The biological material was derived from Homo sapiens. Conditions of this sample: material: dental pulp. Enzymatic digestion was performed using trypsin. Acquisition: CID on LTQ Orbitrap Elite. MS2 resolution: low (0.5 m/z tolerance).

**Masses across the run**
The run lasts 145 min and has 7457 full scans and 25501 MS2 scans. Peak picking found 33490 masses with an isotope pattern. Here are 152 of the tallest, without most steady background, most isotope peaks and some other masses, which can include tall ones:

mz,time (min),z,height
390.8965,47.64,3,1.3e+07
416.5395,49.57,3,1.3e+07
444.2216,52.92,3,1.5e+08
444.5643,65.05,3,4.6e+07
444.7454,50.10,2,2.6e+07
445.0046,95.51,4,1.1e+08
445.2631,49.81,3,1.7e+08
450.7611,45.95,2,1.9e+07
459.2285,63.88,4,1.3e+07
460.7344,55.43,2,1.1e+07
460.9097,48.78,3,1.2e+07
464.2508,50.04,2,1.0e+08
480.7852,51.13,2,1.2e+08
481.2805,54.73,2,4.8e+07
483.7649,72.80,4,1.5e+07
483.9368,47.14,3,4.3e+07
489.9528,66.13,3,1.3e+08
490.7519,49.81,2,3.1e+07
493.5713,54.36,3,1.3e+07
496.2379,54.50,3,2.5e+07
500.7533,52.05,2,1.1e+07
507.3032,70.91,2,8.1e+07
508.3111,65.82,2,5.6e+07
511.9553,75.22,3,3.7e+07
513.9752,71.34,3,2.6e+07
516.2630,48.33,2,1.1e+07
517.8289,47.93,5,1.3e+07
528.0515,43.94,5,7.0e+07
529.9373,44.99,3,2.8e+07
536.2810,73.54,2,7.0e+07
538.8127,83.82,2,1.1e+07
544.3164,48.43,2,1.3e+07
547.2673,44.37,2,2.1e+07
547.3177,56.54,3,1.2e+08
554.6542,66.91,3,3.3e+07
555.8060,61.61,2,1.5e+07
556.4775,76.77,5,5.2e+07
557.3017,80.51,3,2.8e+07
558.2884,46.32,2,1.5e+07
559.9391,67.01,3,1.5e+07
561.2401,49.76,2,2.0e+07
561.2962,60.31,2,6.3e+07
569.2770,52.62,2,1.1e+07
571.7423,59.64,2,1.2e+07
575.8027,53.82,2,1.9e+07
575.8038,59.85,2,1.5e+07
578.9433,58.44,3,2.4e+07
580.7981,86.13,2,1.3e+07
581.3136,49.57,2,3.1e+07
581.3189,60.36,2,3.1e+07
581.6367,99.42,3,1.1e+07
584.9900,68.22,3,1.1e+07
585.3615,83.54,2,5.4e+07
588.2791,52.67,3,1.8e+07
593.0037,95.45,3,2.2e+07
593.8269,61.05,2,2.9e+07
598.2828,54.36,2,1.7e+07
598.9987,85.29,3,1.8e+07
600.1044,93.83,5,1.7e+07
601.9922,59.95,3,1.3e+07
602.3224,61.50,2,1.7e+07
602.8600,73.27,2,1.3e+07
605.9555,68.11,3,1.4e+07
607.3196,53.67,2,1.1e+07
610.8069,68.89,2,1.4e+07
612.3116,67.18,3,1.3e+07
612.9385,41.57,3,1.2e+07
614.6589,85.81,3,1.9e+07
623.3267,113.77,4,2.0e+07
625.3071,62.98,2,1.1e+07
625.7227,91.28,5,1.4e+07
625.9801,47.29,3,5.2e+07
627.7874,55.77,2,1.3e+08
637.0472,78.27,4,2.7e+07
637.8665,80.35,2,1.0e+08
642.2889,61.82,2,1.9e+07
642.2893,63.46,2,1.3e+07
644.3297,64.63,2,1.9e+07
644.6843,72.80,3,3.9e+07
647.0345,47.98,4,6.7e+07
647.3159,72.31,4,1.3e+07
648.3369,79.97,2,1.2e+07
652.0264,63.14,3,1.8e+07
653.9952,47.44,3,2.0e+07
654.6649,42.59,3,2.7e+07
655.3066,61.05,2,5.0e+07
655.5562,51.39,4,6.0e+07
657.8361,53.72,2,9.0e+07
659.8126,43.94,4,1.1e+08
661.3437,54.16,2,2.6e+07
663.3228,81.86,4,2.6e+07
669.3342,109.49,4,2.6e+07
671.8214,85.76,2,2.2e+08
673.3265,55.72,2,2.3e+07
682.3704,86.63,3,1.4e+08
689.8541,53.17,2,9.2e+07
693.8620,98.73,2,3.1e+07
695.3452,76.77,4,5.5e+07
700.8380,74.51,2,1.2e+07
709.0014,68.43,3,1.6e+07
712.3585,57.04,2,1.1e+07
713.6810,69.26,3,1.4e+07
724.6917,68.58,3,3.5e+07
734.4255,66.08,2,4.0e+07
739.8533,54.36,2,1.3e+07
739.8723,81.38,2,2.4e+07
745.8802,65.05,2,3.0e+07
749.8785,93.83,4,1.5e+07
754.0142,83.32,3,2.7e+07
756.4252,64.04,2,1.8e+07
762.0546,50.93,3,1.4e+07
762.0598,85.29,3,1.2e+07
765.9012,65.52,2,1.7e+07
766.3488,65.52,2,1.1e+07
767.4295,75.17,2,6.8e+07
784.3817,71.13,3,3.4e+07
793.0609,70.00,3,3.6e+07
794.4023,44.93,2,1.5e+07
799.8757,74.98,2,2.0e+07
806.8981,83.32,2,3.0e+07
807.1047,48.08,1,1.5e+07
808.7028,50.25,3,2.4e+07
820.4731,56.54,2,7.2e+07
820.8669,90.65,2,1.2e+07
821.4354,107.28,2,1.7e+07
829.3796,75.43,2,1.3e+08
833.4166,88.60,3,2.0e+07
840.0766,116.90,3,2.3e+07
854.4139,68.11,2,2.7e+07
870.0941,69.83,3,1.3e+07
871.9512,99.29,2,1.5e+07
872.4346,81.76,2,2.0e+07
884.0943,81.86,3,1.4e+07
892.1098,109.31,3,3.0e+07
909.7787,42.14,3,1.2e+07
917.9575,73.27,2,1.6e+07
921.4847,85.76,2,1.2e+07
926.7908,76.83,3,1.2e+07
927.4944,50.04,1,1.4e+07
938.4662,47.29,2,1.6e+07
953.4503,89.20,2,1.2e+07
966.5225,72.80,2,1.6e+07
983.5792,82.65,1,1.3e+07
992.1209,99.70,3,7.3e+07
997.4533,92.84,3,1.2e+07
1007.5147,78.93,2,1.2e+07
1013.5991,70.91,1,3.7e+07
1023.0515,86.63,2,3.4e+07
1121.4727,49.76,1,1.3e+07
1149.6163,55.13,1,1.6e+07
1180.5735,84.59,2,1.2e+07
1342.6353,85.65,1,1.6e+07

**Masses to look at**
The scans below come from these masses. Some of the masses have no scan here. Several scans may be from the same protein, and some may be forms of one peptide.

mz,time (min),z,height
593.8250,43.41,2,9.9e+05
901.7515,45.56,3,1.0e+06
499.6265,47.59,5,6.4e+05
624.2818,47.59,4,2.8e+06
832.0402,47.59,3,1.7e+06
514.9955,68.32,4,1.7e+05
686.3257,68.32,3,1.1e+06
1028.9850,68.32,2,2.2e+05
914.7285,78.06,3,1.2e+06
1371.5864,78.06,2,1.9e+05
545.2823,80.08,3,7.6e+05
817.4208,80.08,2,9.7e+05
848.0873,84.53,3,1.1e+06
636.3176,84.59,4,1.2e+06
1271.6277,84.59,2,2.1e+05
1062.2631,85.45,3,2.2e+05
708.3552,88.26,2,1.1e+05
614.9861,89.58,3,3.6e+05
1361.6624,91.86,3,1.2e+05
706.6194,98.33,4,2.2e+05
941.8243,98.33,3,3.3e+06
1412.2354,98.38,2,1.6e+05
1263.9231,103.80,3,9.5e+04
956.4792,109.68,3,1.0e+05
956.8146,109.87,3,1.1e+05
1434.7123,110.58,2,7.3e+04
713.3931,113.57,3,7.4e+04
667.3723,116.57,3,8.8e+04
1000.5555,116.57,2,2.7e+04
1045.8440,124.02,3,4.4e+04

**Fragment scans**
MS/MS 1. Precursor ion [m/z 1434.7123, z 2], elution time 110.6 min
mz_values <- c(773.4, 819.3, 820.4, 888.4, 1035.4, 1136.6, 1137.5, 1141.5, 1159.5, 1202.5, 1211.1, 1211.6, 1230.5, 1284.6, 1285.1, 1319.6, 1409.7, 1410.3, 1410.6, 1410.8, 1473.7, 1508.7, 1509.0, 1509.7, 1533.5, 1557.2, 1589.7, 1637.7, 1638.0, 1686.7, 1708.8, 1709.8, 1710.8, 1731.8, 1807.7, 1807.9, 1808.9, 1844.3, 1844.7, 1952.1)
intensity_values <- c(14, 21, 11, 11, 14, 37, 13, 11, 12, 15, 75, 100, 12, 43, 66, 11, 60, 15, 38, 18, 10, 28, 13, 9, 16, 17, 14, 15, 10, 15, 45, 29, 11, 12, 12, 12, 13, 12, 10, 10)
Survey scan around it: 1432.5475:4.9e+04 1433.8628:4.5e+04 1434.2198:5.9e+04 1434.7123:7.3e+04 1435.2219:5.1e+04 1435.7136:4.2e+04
Fragment assignments:
- y(7), 773.4
- y(8), 888.4
- y(9), 1035.4
- y(10), 1136.6
- y(12), 1409.7
- y(13), 1508.7
- y(14), 1637.7
- y(15), 1708.8
- y(16), 1807.9
- y(22)^2, 1211.6
- y(23)^2, 1285.1
- b(7), 819.3
- b(11), 1159.5
- b(12), 1230.5
- b(16), 1731.8
- b(11)-H2O, 1141.5
- a(12), 1202.5
- b(7) isotope, 820.4
- y(10) isotope, 1137.5
- y(15) isotope, 1709.8
- y(16) isotope, 1808.9
Interpretation: EAVFPFQPGSVAEVC(cam)ITFDQANLTVK as its M+1 isotope
Posterior probability: 0.90
From: Galectin-1 (LGALS1, P09382)

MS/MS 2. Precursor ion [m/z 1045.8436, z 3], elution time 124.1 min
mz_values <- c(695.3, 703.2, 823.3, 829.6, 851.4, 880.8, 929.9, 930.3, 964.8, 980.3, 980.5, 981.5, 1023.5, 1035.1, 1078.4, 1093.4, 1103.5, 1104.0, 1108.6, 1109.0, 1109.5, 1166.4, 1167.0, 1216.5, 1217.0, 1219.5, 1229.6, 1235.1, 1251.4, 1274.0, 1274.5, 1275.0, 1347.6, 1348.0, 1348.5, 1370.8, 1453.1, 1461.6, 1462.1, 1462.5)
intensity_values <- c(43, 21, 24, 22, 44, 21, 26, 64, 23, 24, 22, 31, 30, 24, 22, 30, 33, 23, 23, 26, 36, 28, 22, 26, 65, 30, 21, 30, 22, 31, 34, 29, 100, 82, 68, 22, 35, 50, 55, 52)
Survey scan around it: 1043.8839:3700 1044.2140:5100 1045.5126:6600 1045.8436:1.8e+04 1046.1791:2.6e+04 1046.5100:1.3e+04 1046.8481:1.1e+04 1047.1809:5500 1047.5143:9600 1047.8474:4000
Fragment assignments: -
Interpretation: unassigned

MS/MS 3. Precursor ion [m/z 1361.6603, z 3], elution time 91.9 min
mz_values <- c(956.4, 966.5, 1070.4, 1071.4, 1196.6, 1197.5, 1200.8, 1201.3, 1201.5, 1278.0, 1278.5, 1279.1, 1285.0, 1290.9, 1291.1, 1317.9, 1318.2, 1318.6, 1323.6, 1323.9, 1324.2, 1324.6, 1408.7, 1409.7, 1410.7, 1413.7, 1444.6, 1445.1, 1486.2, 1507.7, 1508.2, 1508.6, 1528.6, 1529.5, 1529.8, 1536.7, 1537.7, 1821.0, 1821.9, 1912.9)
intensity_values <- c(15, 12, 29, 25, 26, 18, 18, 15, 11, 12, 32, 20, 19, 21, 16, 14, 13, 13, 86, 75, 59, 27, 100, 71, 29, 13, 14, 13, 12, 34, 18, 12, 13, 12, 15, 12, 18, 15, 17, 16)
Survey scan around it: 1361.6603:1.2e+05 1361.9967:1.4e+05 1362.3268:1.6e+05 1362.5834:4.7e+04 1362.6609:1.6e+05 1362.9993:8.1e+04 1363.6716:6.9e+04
Fragment assignments:
- y(8), 966.5
- y(10), 1196.6
- y(12), 1408.7
- y(13), 1536.7
- y(16), 1821.0
- y(22)^2, 1278.5
- y(26)^2, 1507.7
- y(31)^3, 1200.8
- y(35)^3, 1323.6
- b(10), 1070.4
- b(13), 1413.7
- b(14), 1528.6
- b(26)^2, 1444.6
- y(10) isotope, 1197.5
- y(12) isotope, 1409.7
- b(14) isotope, 1529.5
- y(16) isotope, 1821.9
Interpretation: DVPGDRTTIDLTEDENQYSIGNLKPDTEYEVSLISR
Posterior probability: 0.90
From: Tenascin (TNC, P24821)

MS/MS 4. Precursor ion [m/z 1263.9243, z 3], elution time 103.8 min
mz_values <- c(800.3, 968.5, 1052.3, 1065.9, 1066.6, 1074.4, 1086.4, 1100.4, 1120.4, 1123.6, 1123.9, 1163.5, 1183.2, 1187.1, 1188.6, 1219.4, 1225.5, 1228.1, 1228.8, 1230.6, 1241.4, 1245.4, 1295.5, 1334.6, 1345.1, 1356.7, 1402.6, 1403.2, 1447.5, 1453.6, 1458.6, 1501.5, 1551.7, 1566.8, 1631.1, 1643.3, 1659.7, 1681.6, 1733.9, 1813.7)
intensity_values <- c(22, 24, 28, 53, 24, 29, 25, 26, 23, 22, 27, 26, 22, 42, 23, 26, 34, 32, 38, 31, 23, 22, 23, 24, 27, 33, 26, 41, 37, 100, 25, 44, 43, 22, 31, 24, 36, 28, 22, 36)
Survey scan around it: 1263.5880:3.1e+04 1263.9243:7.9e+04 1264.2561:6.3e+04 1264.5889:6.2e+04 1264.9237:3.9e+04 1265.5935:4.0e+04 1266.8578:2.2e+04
Fragment assignments:
- y(9), 968.5
- y(11), 1230.6
- y(18)^2, 1065.9
- y(19)^2, 1123.9
- y(22)^2, 1295.5
- y(23)^2, 1345.1
- y(26)^2, 1501.5
- y(27)^2, 1551.7
- y(28)^2, 1631.1
- y(29)^2, 1681.6
- b(10), 1100.4
- b(21)^2, 1187.1
Interpretation: TPEVTC(cam)VVVDVSQEDPEVQFNWYVDGVEVHNAK as its M+1 isotope
Posterior probability: 0.75
From: Immunoglobulin heavy constant gamma 4 (IGHG4, P01861), if the peptide is right

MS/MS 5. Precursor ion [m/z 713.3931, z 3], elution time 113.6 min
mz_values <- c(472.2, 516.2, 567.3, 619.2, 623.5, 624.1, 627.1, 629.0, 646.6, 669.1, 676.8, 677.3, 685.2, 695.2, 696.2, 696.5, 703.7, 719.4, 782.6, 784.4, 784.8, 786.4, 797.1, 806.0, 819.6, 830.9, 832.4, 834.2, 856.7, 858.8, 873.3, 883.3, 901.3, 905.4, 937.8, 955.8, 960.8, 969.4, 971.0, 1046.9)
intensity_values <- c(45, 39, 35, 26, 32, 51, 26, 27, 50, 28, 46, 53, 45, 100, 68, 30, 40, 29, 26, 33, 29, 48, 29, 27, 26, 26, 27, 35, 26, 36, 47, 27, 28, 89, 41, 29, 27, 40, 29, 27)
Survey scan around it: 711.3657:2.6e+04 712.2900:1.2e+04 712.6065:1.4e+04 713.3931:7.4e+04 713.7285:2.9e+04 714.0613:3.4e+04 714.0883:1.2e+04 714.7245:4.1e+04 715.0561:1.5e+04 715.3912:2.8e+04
Fragment assignments:
- y(7), 786.4
- y(8), 873.3
- y(11)^2, 619.2
- y(14)^2, 784.4
- y(16)^2, 905.4
- y(17)^2, 969.4
- b(12)^2, 677.3
Interpretation: SLQELFLAHILSPWGAEVK
Posterior probability: 0.80
From: Poly [ADP-ribose] polymerase 1 (PARP1, P09874), if the peptide is right

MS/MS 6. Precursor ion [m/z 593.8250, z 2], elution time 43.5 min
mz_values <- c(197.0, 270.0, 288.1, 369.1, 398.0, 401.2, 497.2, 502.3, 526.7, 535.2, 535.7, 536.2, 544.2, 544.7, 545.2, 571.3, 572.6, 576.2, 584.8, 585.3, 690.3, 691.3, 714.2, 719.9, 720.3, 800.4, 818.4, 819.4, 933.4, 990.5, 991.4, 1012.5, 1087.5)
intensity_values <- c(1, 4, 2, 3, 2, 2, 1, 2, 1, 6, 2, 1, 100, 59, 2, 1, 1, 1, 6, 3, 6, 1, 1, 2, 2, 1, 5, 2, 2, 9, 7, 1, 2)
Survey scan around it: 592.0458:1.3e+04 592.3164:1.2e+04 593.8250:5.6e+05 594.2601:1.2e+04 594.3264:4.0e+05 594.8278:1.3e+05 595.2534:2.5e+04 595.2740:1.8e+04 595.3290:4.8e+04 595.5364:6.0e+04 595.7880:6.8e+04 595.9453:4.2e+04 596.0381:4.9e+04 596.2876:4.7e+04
Fragment assignments:
- y(4), 502.3
- b(8), 800.4
- b(10), 1012.5
- y(2)-H2O, 270.0
- y(3)-H2O, 369.1
- a(6), 544.2
- precursor-H2O^2, 584.8
Interpretation: LADQSGLDVIR
Posterior probability: 0.30
Other candidates: SSIKQEPIER (0.30)
The evidence is split between these peptides.

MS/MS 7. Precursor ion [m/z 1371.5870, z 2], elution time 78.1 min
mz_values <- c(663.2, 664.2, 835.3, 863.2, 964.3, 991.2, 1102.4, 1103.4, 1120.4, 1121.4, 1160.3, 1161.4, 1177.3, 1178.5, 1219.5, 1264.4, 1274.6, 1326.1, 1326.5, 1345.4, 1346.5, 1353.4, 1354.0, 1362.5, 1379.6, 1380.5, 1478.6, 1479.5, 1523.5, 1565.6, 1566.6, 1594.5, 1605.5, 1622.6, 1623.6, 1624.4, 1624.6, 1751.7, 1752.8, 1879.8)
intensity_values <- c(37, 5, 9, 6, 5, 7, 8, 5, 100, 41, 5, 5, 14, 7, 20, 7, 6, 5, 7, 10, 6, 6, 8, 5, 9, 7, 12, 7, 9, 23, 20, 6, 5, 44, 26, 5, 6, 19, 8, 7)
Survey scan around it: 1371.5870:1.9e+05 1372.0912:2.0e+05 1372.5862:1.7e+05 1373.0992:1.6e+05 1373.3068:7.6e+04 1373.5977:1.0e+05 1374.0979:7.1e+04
Fragment assignments:
- y(6), 663.2
- y(8), 835.3
- y(11), 1120.4
- y(12), 1219.5
- y(13), 1379.6
- y(14), 1478.6
- y(15), 1565.6
- y(16), 1751.7
- y(17), 1879.8
- b(7), 863.2
- b(8), 991.2
- b(9), 1177.3
- b(10), 1264.4
- b(12), 1523.5
- b(13), 1622.6
- y(11)-H2O, 1102.4
- b(9)-NH3, 1160.3
- b(11)-H2O, 1345.4
- b(13)-NH3, 1605.5
- y(6) isotope, 664.2
- y(11) isotope, 1121.4
- b(9)-NH3 isotope, 1161.4
- y(13) isotope, 1380.5
- y(14) isotope, 1479.5
- y(15) isotope, 1566.6
- b(13) isotope, 1623.6
- y(16) isotope, 1752.8
Interpretation: KSDC(cam)GEWQWSVC(cam)VPTSGDC(cam)GLGTR
Posterior probability: 0.90
From: Pleiotrophin (PTN, P21246)

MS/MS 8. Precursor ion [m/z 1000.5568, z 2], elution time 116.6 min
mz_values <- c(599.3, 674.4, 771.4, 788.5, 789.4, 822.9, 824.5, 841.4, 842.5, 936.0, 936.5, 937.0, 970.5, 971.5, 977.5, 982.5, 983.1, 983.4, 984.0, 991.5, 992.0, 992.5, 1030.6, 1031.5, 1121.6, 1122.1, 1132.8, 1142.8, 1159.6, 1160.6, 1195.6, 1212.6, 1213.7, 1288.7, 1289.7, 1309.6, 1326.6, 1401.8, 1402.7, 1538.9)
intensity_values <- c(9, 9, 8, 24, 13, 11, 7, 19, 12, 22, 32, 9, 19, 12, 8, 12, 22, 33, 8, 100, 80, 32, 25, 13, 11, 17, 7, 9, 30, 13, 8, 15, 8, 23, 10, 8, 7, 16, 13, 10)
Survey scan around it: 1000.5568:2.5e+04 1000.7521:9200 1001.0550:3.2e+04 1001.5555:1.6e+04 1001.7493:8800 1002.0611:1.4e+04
Fragment assignments:
- y(6), 674.4
- y(7), 788.5
- y(9), 1030.6
- y(10), 1159.6
- y(11), 1288.7
- y(12), 1401.8
- y(14)^2, 822.9
- y(16)^2, 936.5
- b(5), 599.3
- b(7), 841.4
- b(8), 970.5
- b(10), 1212.6
- b(11), 1326.6
- b(13), 1538.9
- y(7)-NH3, 771.4
- b(7)-NH3, 824.5
- b(10)-NH3, 1195.6
- b(11)-NH3, 1309.6
- precursor-H2O^2, 991.5
- y(7) isotope, 789.4
- b(7) isotope, 842.5
- b(8) isotope, 971.5
- y(9) isotope, 1031.5
- y(10) isotope, 1160.6
- b(10) isotope, 1213.7
- y(11) isotope, 1289.7
- y(12) isotope, 1402.7
Interpretation: ELLSRLEELENLVSSLR
Posterior probability: 0.99
From: Tenascin (TNC, P24821)

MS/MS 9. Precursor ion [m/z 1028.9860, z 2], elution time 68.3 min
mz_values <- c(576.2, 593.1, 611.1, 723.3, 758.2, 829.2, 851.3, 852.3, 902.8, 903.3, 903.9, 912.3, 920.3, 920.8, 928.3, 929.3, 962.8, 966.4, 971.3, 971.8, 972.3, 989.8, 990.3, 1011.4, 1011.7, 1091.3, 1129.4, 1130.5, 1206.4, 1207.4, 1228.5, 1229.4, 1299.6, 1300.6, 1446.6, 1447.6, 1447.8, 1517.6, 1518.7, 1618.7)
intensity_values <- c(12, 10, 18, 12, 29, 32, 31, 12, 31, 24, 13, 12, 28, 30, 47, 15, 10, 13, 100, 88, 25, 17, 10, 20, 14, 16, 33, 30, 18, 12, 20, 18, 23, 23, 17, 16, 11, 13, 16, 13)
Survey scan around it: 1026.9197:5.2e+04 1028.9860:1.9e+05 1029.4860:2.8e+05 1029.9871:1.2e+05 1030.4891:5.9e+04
Fragment assignments:
- y(6), 576.2
- y(7), 723.3
- y(8), 851.3
- y(9), 966.4
- y(10), 1129.4
- y(11), 1228.5
- y(12), 1299.6
- y(13), 1446.6
- y(14), 1517.6
- y(15), 1618.7
- y(17)^2, 902.8
- y(18)^2, 971.3
- b(6), 611.1
- b(7), 758.2
- b(8), 829.2
- b(9), 928.3
- b(10), 1091.3
- b(11), 1206.4
- b(17)^2, 920.8
- b(6)-H2O, 593.1
- y(8) isotope, 852.3
- b(9) isotope, 929.3
- b(11) isotope, 1207.4
- y(11) isotope, 1229.4
- y(12) isotope, 1300.6
- y(13) isotope, 1447.6
Interpretation: DHGETAFAVYDKFSVGDAK
Posterior probability: 0.99
From: Tenascin (TNC, P24821)

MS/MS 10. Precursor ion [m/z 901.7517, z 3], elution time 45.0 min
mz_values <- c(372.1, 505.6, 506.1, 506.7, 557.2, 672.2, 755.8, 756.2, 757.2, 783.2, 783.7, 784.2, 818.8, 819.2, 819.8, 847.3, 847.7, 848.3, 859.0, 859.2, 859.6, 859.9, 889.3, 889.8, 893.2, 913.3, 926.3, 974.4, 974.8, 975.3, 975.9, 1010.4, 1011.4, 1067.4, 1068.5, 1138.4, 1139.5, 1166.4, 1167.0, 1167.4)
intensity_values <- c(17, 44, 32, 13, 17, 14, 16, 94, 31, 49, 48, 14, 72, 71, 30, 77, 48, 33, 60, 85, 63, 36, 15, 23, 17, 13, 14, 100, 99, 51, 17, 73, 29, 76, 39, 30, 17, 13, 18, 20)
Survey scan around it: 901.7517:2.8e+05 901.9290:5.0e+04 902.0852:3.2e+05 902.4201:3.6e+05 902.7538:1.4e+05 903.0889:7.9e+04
Fragment assignments:
- y(4), 372.1
- y(6), 557.2
- y(7), 672.2
- y(10), 913.3
- y(11), 1010.4
- y(12), 1067.4
- y(13), 1138.4
- y(17)^2, 755.8
- y(20)^2, 889.8
- y(22)^2, 974.4
- y(28)^3, 859.2
- b(10), 926.3
- b(17)^2, 783.2
- b(18)^2, 818.8
- b(19)^2, 847.3
- b(26)^2, 1167.0
- y(11) isotope, 1011.4
- y(12) isotope, 1068.5
- y(13) isotope, 1139.5
Interpretation: GAP(ox)GDRGEP(ox)GPP(ox)GPAGFAGPP(ox)GADGQPGAK
Posterior probability: 0.35
From: Collagen alpha-1(I) chain (COL1A1, P02452), if the peptide is right

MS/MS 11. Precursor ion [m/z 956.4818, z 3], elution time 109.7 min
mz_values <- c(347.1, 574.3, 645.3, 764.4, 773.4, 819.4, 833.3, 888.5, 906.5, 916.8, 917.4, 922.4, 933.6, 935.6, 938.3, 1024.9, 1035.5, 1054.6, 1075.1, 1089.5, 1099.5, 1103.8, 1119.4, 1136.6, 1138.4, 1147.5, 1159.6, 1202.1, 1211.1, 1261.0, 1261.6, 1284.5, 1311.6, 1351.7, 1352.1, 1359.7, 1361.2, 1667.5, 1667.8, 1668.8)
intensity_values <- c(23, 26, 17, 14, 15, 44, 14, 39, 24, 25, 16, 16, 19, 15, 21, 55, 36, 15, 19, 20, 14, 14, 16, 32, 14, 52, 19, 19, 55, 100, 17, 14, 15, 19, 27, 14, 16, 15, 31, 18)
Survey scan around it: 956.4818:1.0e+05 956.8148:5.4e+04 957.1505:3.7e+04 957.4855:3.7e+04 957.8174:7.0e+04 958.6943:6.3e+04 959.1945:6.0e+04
Fragment assignments:
- y(3), 347.1
- y(5), 574.3
- y(6), 645.3
- y(7), 773.4
- y(8), 888.5
- y(9), 1035.5
- y(10), 1136.6
- y(19)^2, 1024.9
- y(20)^2, 1089.5
- y(22)^2, 1211.1
- y(23)^2, 1284.5
- b(11), 1159.6
- b(13), 1359.7
- b(17)^2, 916.8
- b(21)^2, 1147.5
- b(23)^2, 1261.0
- b(24)^2, 1311.6
- y(22)-H2O^2, 1202.1
- b(25)-H2O^2, 1352.1
- b(7) or y(14)^2, 819.4
Interpretation: EAVFPFQPGSVAEVC(cam)ITFDQANLTVK
Posterior probability: 0.99
From: Galectin-1 (LGALS1, P09382)

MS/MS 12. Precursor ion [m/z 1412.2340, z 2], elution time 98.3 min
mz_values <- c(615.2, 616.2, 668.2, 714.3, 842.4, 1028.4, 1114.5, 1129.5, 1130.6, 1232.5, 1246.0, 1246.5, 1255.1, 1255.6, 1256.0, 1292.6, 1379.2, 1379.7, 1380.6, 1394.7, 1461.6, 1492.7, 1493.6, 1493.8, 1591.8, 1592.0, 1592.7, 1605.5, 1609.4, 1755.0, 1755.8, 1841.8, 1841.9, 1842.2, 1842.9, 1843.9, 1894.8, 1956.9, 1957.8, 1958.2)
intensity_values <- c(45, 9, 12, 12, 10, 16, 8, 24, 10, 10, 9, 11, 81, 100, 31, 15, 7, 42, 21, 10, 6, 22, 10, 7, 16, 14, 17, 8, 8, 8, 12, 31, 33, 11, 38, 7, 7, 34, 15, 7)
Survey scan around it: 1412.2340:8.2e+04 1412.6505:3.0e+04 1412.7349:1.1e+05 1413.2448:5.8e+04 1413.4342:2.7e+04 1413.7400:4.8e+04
Fragment assignments:
- y(5), 615.2
- y(6), 714.3
- y(7), 842.4
- y(10), 1129.5
- y(11), 1292.6
- y(12), 1379.7
- y(13), 1492.7
- y(14), 1591.8
- y(15), 1755.0
- y(16), 1841.9
- y(17), 1956.9
- y(20)^2, 1114.5
- y(23)^2, 1255.6
- b(11), 1232.5
- y(23)-H2O^2, 1246.0
- y(9) or y(18)^2, 1028.4
- y(5) isotope, 616.2
- y(10) isotope, 1130.6
- y(12) isotope, 1380.6
- y(13) isotope, 1493.6
- y(17) isotope, 1957.8
Interpretation: WQPAIATVDSYVISYTGEKVPEITR
Posterior probability: 0.99
From: Tenascin (TNC, P24821)

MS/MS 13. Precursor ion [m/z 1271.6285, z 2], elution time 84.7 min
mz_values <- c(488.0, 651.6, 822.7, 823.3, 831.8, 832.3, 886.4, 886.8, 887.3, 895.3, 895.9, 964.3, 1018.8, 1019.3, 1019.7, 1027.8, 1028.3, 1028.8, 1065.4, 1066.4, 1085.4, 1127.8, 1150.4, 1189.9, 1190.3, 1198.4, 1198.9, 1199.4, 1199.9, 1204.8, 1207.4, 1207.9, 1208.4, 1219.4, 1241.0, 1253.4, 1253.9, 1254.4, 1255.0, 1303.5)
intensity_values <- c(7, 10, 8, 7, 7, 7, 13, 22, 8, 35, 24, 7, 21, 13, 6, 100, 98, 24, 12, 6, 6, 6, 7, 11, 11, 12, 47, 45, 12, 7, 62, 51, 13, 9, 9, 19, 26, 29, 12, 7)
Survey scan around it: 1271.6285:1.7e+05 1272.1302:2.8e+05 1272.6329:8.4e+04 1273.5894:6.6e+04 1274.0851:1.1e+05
Fragment assignments:
- y(4), 488.0
- y(8), 886.4
- y(10), 1219.4
- y(14)^2, 895.3
- b(10), 1065.4
- b(18)^2, 1027.8
- b(21)^2, 1198.9
- b(10) isotope, 1066.4
Interpretation: AYAAGFGDRREEFWLGLDNLNK
Posterior probability: 0.90
From: Tenascin (TNC, P24821)

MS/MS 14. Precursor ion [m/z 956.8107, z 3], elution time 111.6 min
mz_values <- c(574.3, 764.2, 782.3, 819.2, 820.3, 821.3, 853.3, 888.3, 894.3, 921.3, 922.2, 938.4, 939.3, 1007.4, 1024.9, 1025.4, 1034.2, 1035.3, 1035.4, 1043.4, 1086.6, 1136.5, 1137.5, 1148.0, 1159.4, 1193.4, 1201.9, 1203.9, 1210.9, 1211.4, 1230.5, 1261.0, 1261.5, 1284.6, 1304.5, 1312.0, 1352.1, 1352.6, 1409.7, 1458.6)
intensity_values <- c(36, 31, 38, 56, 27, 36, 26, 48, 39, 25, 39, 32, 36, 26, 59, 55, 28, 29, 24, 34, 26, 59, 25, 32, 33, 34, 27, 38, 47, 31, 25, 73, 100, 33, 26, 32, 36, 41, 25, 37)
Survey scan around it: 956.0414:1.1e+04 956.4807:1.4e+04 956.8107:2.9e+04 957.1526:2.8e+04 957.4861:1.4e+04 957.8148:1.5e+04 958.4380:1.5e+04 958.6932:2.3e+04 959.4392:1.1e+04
Fragment assignments:
- y(5), 574.3
- y(8), 888.3
- y(9), 1035.3
- y(10), 1136.5
- y(12), 1409.7
- y(19)^2, 1024.9
- y(22)^2, 1210.9
- y(23)^2, 1284.6
- b(11), 1159.4
- b(12), 1230.5
- b(14), 1458.6
- b(21)^2, 1148.0
- b(23)^2, 1261.5
- b(24)^2, 1312.0
- y(22)-H2O^2, 1201.9
- b(10)-NH3, 1043.4
- b(25)-H2O^2, 1352.1
- b(7) or y(14)^2, 819.2
- y(10) isotope, 1137.5
Interpretation: EAVFPFQPGSVAEVC(cam)ITFDQANLTVK as its M+1 isotope
Posterior probability: 0.70
Other candidates: EAVFPFQ(deam)PGSVAEVC(cam)ITFDQANLTVK (0.10)
Deamidation and a 13C precursor both add about 1 Da.
From: Galectin-1 (LGALS1, P09382)

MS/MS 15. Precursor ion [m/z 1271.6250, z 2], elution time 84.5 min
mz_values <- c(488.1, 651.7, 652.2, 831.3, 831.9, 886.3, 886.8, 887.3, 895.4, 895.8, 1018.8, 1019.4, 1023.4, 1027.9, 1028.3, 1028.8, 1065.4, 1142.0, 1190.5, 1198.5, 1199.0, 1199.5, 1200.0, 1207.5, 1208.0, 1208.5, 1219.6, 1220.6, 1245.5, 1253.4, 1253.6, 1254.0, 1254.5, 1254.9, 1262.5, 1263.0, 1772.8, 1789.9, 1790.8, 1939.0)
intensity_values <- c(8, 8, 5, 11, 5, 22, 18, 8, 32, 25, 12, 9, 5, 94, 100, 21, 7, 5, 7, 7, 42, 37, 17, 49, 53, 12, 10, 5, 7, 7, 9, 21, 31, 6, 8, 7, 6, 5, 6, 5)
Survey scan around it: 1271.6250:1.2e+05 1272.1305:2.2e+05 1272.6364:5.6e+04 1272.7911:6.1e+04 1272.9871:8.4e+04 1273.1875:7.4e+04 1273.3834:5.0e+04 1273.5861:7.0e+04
Same precursor as scan 13 and at about the same time. The peaks in common include scan 13's b(10), b(21)^2, y(4), y(8), y(10) and y(14)^2.
Fragment assignments:
- y(4), 488.1
- y(8), 886.3
- y(10), 1219.6
- y(14), 1789.9
- y(14)^2, 895.4
- b(10), 1065.4
- b(18)^2, 1028.3
- b(21)^2, 1199.0
- y(14)-NH3, 1772.8
- b(18)-H2O^2, 1018.8
- precursor-H2O^2, 1262.5
- y(10) isotope, 1220.6
- y(14) isotope, 1790.8
Interpretation: AYAAGFGDRREEFWLGLDNLNK
Posterior probability: 0.90
From: Tenascin (TNC, P24821)

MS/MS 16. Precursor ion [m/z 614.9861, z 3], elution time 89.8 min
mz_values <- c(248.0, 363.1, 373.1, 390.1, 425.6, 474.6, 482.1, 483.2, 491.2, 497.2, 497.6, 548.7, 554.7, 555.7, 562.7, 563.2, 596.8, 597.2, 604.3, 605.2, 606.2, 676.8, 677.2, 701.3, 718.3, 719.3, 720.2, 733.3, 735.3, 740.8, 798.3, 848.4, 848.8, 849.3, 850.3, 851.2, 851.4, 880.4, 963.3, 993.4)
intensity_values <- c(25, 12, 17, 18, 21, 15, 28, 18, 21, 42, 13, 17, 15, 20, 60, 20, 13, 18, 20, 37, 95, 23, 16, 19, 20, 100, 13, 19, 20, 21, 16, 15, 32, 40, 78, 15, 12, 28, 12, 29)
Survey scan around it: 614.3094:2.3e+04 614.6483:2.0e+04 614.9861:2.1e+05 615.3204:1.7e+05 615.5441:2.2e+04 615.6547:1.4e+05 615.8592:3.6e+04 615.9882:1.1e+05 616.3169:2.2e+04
Fragment assignments:
- y(5), 605.2
- y(6), 733.3
- y(7), 880.4
- y(8), 993.4
- y(8)^2, 497.2
- b(8), 850.3
- b(8)^2, 425.6
- b(9), 963.3
- b(9)^2, 482.1
- b(10)^2, 555.7
- b(12)^2, 676.8
- b(15)^2, 849.3
- b(7)-H2O, 718.3
- y(9)^2 or y(15)-H2O^3, 554.7
- b(8) isotope, 851.2
Interpretation: YTISSALNLM(ox)QIC(cam)KGK
Posterior probability: 0.90
From: Ribonuclease P protein subunit p30 (RPP30, P78346)

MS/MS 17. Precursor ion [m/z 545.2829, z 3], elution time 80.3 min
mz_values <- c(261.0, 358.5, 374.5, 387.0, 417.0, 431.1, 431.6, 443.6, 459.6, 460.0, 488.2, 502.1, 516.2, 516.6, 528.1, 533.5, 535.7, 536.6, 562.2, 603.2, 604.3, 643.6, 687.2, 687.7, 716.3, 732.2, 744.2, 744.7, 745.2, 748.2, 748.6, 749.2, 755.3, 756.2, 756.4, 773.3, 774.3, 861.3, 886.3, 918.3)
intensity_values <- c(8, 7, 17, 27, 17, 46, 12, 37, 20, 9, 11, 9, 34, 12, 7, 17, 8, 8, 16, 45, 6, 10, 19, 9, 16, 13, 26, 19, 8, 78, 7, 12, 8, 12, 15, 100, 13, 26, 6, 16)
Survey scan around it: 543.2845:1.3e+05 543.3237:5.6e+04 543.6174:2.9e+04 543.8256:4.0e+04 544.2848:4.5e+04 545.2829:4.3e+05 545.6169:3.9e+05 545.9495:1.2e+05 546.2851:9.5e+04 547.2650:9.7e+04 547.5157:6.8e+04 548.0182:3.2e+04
Fragment assignments:
- y(2), 261.0
- y(4), 488.2
- y(5), 603.2
- y(6), 716.3
- y(6)^2, 358.5
- y(7), 773.3
- y(8), 886.3
- y(8)^2, 443.6
- y(9)^2, 536.6
- b(4), 562.2
- b(5), 748.2
- b(5)^2, 374.5
- b(6), 861.3
- b(6)^2, 431.1
- b(7), 918.3
- b(7)^2, 459.6
- b(8)^2, 516.2
- b(11)^2, 687.2
- b(12)^2, 744.2
- y(7)-H2O, 755.3
- y(7)^2 or a(3), 387.0
- y(5) isotope, 604.3
- y(7) isotope, 774.3
Interpretation: REEFWLGLDNLNK
Posterior probability: 0.99
From: Tenascin (TNC, P24821)

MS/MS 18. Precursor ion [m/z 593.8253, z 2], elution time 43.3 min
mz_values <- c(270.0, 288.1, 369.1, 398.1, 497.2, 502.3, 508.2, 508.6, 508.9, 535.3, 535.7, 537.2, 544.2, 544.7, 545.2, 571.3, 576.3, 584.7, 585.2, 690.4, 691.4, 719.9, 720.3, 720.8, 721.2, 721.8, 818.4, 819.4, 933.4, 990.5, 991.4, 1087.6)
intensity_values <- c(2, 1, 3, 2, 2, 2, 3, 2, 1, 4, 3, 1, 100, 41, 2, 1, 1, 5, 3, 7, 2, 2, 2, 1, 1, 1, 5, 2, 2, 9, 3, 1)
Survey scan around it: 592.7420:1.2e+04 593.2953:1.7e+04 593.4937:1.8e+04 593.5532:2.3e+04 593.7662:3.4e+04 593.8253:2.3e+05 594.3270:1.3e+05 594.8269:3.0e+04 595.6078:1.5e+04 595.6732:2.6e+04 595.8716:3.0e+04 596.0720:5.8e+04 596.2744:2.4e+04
Fragment assignments: -
Interpretation: unknown

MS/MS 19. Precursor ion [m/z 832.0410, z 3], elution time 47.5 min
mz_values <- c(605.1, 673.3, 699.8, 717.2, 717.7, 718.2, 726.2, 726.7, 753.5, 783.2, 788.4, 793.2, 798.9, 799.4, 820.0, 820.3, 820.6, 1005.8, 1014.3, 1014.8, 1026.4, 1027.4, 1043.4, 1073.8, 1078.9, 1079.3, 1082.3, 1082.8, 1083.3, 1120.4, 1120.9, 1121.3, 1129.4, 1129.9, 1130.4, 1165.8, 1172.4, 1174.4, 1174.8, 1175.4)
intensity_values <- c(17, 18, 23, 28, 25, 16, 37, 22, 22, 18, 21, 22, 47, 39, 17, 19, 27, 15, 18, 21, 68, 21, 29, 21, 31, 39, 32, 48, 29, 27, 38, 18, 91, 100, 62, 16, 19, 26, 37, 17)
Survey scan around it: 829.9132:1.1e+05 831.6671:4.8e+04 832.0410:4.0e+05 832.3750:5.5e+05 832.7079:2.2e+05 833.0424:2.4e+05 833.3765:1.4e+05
Fragment assignments:
- b(8), 1079.3
- b(9)^2, 605.1
- b(11)^2, 726.7
- b(19)^2, 1174.8
Interpretation: LRQHHDEYEDEIRM(ox)M(ox)STGSK
Posterior probability: 0.90
From: Carboxypeptidase D (CPD, O75976)

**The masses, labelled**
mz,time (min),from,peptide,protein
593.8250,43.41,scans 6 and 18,LADQSGLDVIR (only a guess),-
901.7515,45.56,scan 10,GAP(ox)GDRGEP(ox)GPP(ox)GPAGFAGPP(ox)GADGQPGAK (only a guess),"COL1A1, if the peptide is right"
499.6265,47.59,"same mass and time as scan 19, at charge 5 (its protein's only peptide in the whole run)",LRQHHDEYEDEIRM(ox)M(ox)STGSK,CPD (rests on one peptide)
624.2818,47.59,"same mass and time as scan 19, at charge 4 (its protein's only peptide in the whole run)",LRQHHDEYEDEIRM(ox)M(ox)STGSK,CPD (rests on one peptide)
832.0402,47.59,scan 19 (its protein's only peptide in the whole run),LRQHHDEYEDEIRM(ox)M(ox)STGSK,CPD (rests on one peptide)
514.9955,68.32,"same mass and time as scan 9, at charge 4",DHGETAFAVYDKFSVGDAK,TNC
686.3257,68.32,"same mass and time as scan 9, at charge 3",DHGETAFAVYDKFSVGDAK,TNC
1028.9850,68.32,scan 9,DHGETAFAVYDKFSVGDAK,TNC
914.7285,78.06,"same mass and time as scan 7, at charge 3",KSDC(cam)GEWQWSVC(cam)VPTSGDC(cam)GLGTR,PTN
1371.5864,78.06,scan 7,KSDC(cam)GEWQWSVC(cam)VPTSGDC(cam)GLGTR,PTN
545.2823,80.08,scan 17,REEFWLGLDNLNK,TNC
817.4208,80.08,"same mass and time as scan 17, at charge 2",REEFWLGLDNLNK,TNC
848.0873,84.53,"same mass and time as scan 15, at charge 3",AYAAGFGDRREEFWLGLDNLNK,TNC
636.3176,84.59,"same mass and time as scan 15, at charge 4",AYAAGFGDRREEFWLGLDNLNK,TNC
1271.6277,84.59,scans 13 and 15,AYAAGFGDRREEFWLGLDNLNK,TNC
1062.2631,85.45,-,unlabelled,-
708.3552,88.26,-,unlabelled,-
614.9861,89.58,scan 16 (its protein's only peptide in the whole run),YTISSALNLM(ox)QIC(cam)KGK,RPP30 (rests on one peptide)
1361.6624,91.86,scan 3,DVPGDRTTIDLTEDENQYSIGNLKPDTEYEVSLISR,TNC
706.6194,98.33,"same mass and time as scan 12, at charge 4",WQPAIATVDSYVISYTGEKVPEITR,TNC
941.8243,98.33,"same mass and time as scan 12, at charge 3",WQPAIATVDSYVISYTGEKVPEITR,TNC
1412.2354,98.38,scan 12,WQPAIATVDSYVISYTGEKVPEITR,TNC
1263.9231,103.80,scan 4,TPEVTC(cam)VVVDVSQEDPEVQFNWYVDGVEVHNAK as its M+1 isotope (uncertain),"IGHG4, if the peptide is right"
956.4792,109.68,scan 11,EAVFPFQPGSVAEVC(cam)ITFDQANLTVK,LGALS1
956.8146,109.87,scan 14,EAVFPFQPGSVAEVC(cam)ITFDQANLTVK as its M+1 isotope (uncertain),LGALS1
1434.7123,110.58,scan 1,EAVFPFQPGSVAEVC(cam)ITFDQANLTVK as its M+1 isotope,LGALS1
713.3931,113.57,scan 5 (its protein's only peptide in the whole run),SLQELFLAHILSPWGAEVK (uncertain),"PARP1, if the peptide is right (rests on one peptide)"
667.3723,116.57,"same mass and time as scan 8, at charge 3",ELLSRLEELENLVSSLR,TNC
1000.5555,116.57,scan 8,ELLSRLEELENLVSSLR,TNC
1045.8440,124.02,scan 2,unlabelled,-

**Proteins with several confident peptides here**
- Scans 3, 8, 9, 12, 13, 15 and 17: 6 peptides of Tenascin (TNC, P24821). These scans cover residues 121-137, 841-876, 1819-1843, 2042-2063 and 2078-2096 of its 2201 residues.